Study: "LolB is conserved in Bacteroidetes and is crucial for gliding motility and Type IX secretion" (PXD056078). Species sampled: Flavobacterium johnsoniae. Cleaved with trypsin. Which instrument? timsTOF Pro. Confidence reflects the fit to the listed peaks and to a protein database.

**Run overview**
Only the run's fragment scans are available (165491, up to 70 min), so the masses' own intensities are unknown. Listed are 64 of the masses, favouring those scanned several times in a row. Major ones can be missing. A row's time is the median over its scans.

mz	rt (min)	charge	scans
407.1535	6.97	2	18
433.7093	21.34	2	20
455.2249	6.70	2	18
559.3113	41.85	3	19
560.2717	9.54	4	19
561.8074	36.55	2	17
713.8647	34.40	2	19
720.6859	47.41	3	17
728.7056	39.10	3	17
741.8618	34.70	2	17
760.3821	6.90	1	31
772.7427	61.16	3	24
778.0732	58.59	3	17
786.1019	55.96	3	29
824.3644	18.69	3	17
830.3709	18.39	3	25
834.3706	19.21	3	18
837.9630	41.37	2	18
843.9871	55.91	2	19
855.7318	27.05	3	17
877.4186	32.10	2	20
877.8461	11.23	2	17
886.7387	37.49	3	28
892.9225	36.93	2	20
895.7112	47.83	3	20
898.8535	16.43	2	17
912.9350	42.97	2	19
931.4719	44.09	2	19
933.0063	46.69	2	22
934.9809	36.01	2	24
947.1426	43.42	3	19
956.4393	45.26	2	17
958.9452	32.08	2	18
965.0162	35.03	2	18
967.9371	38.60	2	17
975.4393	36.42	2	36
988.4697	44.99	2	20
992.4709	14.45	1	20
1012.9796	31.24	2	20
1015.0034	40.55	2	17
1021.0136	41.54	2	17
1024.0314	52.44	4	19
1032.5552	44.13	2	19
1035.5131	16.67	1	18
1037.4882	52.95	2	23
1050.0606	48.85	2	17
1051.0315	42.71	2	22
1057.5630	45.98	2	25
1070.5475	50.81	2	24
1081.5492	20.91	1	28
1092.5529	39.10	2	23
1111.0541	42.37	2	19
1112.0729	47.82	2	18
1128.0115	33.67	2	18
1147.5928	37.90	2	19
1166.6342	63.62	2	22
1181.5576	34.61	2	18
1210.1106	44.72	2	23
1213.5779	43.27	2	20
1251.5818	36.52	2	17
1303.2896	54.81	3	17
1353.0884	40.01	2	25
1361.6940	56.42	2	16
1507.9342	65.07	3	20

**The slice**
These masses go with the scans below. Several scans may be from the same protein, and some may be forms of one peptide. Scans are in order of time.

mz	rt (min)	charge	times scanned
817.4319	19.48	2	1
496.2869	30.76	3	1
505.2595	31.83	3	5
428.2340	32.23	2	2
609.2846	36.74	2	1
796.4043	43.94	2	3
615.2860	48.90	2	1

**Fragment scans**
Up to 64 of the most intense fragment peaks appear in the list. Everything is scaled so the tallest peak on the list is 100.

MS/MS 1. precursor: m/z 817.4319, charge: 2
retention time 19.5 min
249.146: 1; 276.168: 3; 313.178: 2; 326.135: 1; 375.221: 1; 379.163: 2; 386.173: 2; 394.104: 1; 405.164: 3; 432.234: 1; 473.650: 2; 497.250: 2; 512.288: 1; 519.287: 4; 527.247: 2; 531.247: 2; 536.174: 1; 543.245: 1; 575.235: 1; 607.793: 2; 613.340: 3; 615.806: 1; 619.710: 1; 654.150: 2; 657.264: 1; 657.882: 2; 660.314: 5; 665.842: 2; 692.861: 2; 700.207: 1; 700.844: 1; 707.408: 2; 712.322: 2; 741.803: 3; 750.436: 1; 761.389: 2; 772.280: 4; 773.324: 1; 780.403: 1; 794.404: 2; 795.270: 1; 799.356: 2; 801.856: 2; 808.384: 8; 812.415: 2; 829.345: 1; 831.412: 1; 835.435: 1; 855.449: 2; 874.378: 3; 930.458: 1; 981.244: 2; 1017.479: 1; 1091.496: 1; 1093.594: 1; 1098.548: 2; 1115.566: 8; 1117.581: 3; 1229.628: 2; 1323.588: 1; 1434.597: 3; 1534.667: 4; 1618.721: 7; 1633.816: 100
Peptide call: unknown

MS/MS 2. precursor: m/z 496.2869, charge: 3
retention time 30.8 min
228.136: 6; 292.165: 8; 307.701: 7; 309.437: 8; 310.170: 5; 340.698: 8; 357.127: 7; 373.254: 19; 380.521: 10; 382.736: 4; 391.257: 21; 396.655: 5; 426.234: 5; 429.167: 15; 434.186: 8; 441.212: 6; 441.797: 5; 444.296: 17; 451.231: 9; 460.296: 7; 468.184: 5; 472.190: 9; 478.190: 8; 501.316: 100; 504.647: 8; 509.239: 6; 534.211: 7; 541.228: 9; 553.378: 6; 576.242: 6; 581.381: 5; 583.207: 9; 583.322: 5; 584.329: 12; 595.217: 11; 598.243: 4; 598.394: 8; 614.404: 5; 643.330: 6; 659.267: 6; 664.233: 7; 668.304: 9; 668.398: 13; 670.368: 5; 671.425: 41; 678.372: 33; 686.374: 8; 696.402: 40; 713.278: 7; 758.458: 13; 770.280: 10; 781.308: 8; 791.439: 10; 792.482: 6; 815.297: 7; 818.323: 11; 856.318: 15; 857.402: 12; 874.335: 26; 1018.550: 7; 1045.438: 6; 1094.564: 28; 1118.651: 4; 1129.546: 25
Peptide call: KKDPNIILNFER (moderate, 80%)
Fragment assignments:
y3 451.231
y6 791.439
y8 1018.550
b5 583.322
b5++ 292.165
b6 696.402
Probable co-eluting peptide: SDHQDFSGIGAVVR [z=3] - y3 373.254, y4 444.296, b4 468.184, y5 501.316, b5 583.207, b8 874.335

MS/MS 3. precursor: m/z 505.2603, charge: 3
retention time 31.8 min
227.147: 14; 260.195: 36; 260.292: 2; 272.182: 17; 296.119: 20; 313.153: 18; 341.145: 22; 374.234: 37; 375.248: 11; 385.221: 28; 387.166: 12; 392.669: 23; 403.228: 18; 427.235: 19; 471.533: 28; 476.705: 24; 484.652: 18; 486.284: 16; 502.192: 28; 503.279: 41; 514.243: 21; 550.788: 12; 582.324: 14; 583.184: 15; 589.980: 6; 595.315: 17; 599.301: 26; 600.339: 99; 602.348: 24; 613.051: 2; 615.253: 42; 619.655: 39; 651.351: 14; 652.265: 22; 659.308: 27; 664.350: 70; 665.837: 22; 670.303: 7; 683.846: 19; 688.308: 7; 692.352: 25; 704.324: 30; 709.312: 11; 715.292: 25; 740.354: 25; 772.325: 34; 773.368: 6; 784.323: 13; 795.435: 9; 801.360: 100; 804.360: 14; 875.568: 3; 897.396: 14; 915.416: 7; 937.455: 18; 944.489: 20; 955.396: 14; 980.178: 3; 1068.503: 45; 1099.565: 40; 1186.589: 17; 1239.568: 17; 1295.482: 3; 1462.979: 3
Peptide call: WLDRDDIPENIK (very high, 99%)
Fragment assignments:
y2 260.195
y3 374.234
y4 503.279
y5 600.339
y9 1099.565
y11++ 664.350
b6 801.360
y5-H2O 582.324
y10-NH3++ 599.301
b6-NH3 784.323
b6-NH3++ 392.669
b7-NH3 897.396
PEN internal 341.145

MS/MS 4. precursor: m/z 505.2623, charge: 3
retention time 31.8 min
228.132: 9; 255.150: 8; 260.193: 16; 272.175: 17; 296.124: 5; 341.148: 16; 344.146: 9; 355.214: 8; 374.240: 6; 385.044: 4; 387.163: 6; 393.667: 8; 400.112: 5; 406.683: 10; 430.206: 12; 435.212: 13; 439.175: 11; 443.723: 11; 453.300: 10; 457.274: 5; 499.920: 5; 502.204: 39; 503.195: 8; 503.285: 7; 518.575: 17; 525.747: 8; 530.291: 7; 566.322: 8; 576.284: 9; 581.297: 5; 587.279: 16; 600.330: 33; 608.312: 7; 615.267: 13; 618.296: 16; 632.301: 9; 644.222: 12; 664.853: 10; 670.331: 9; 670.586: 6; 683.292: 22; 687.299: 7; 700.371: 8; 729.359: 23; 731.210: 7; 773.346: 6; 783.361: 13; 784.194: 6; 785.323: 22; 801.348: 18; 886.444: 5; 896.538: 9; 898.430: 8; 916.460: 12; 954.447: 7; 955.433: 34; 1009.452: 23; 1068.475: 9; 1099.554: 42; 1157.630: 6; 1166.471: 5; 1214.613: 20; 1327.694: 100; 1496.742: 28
Same precursor as scan 3 and at about the same time. Recurring here: scan 3's b6, y2, y3, y4, y5 and y9.
Peptide call: WLDRDDIPENIK (very high, 99%)
Fragment assignments:
y2 260.193
y3 374.240
y4 503.285
y5 600.330
y9 1099.554
y10 1214.613
y11 1327.694
b6 801.348
a2 272.175
DDI internal 344.146
DRD internal 387.163

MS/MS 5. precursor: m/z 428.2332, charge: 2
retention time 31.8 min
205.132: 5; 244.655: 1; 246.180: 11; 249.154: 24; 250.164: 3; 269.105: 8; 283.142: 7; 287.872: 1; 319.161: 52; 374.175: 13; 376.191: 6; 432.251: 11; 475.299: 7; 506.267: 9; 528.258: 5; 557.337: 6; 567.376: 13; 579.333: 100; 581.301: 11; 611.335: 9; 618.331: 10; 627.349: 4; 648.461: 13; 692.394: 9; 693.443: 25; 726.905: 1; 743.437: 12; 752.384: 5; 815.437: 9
Peptide call: YIFIDGK (low, 60%)
Fragment assignments:
y3 319.161
y4 432.251
y6 692.394

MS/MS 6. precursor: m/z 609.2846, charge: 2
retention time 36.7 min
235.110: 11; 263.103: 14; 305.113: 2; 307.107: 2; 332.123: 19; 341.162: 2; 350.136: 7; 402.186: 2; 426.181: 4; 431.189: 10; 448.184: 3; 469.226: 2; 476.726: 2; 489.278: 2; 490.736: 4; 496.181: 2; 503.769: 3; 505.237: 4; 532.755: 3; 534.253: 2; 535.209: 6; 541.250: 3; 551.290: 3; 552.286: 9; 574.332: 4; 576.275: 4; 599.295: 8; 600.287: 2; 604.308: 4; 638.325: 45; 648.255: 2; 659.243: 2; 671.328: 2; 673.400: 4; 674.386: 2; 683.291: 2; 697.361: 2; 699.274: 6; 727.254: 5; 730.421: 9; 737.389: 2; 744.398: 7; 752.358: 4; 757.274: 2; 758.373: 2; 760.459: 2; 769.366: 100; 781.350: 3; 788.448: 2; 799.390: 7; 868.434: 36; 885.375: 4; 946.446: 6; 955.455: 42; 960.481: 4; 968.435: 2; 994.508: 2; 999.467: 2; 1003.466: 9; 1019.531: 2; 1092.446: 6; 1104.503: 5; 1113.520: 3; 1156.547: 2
Peptide call: DFSVMSYNVR (very high, 99%)
Fragment assignments:
y4 551.290
y5 638.325
y6 769.366
y7 868.434
y8 955.455
b2 263.103
b3 350.136
y8-H2O++ 469.226
b3-H2O 332.123
b4-H2O 431.189
a2 235.110
parent-H2O++ 600.287
Probable co-eluting peptide: ITGFEAGYGFR [z=2] - y5 599.295, y8 946.446, y9 1003.466, y10 1104.503

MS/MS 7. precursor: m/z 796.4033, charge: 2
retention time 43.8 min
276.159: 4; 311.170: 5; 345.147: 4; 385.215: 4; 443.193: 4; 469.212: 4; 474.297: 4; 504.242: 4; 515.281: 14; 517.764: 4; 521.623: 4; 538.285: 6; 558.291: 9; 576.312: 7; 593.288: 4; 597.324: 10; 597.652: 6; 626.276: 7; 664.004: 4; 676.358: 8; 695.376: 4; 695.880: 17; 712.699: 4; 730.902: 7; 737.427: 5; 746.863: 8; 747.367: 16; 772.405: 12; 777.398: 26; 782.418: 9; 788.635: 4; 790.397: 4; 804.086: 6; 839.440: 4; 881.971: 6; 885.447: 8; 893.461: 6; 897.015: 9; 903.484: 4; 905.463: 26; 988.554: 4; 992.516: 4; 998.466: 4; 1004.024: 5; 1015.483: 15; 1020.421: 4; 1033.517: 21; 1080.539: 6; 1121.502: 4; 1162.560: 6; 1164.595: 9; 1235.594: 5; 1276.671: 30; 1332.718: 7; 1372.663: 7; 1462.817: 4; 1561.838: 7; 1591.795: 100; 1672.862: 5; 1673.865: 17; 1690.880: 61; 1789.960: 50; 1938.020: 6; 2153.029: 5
Peptide call: none found
Seems to contain ions of: HILIDRDENGILATEVFSEQQTSDDVLK [z=4] - y7 777.398, y8 905.463, b8 992.516, y9 1033.517, y10 1162.560, b11 1276.671, b14 1561.838, b15 1690.880

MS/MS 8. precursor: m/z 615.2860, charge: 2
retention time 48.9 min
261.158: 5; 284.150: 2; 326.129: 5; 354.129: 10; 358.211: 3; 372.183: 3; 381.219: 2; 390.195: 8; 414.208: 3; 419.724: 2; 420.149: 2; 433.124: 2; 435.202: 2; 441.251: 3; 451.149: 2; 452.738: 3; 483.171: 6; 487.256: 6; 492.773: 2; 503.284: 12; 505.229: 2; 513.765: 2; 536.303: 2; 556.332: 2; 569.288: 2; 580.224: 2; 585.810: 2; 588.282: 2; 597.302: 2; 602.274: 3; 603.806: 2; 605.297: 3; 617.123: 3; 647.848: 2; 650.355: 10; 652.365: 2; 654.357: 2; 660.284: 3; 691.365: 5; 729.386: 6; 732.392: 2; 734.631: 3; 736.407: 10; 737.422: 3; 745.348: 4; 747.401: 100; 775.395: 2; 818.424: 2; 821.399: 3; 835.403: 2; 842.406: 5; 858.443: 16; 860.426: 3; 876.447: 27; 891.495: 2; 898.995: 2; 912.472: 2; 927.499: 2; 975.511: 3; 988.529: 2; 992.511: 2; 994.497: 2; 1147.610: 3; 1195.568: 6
Peptide call: [-17.0265]-QNQELMLENK (very low, 35%)
Fragment assignments:
y2 261.158
y3 390.195
y4 503.284
y6 747.401
y7 876.447
y3-H2O 372.183
y6-H2O 729.386
y7-H2O 858.443
ELML internal 487.256

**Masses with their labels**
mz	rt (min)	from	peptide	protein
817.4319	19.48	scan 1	not assigned	-
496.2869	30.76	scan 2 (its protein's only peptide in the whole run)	KKDPNIILNFER (uncertain)	Copper resistance protein CopD (A5FCK7), if the peptide is right (rests on one peptide)
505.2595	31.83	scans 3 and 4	WLDRDDIPENIK	Metal-dependent hydrolase, endonuclease/exonuclease/phosphatase family (A0A1M5KTS8)
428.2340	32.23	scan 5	YIFIDGK (uncertain)	Metal-dependent hydrolase, endonuclease/exonuclease/phosphatase family (A0A1M5KTS8), if the peptide is right
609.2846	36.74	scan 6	DFSVMSYNVR	Metal-dependent hydrolase, endonuclease/exonuclease/phosphatase family (A0A1M5KTS8)
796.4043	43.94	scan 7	not assigned	-
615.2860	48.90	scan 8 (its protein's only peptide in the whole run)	[-17.0265]-QNQELMLENK (only a guess)	Signal transduction histidine kinase, LytS (A5FHY0), if the peptide is right (rests on one peptide)

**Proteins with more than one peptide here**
- Scans 3, 4 and 6: 2 peptides of Metal-dependent hydrolase, endonuclease/exonuclease/phosphatase family (SAMN05444388_103191, A0A1M5KTS8). These scans cover residues 89-98 and 105-116 of its 340 residues. Scan 5 may belong here too.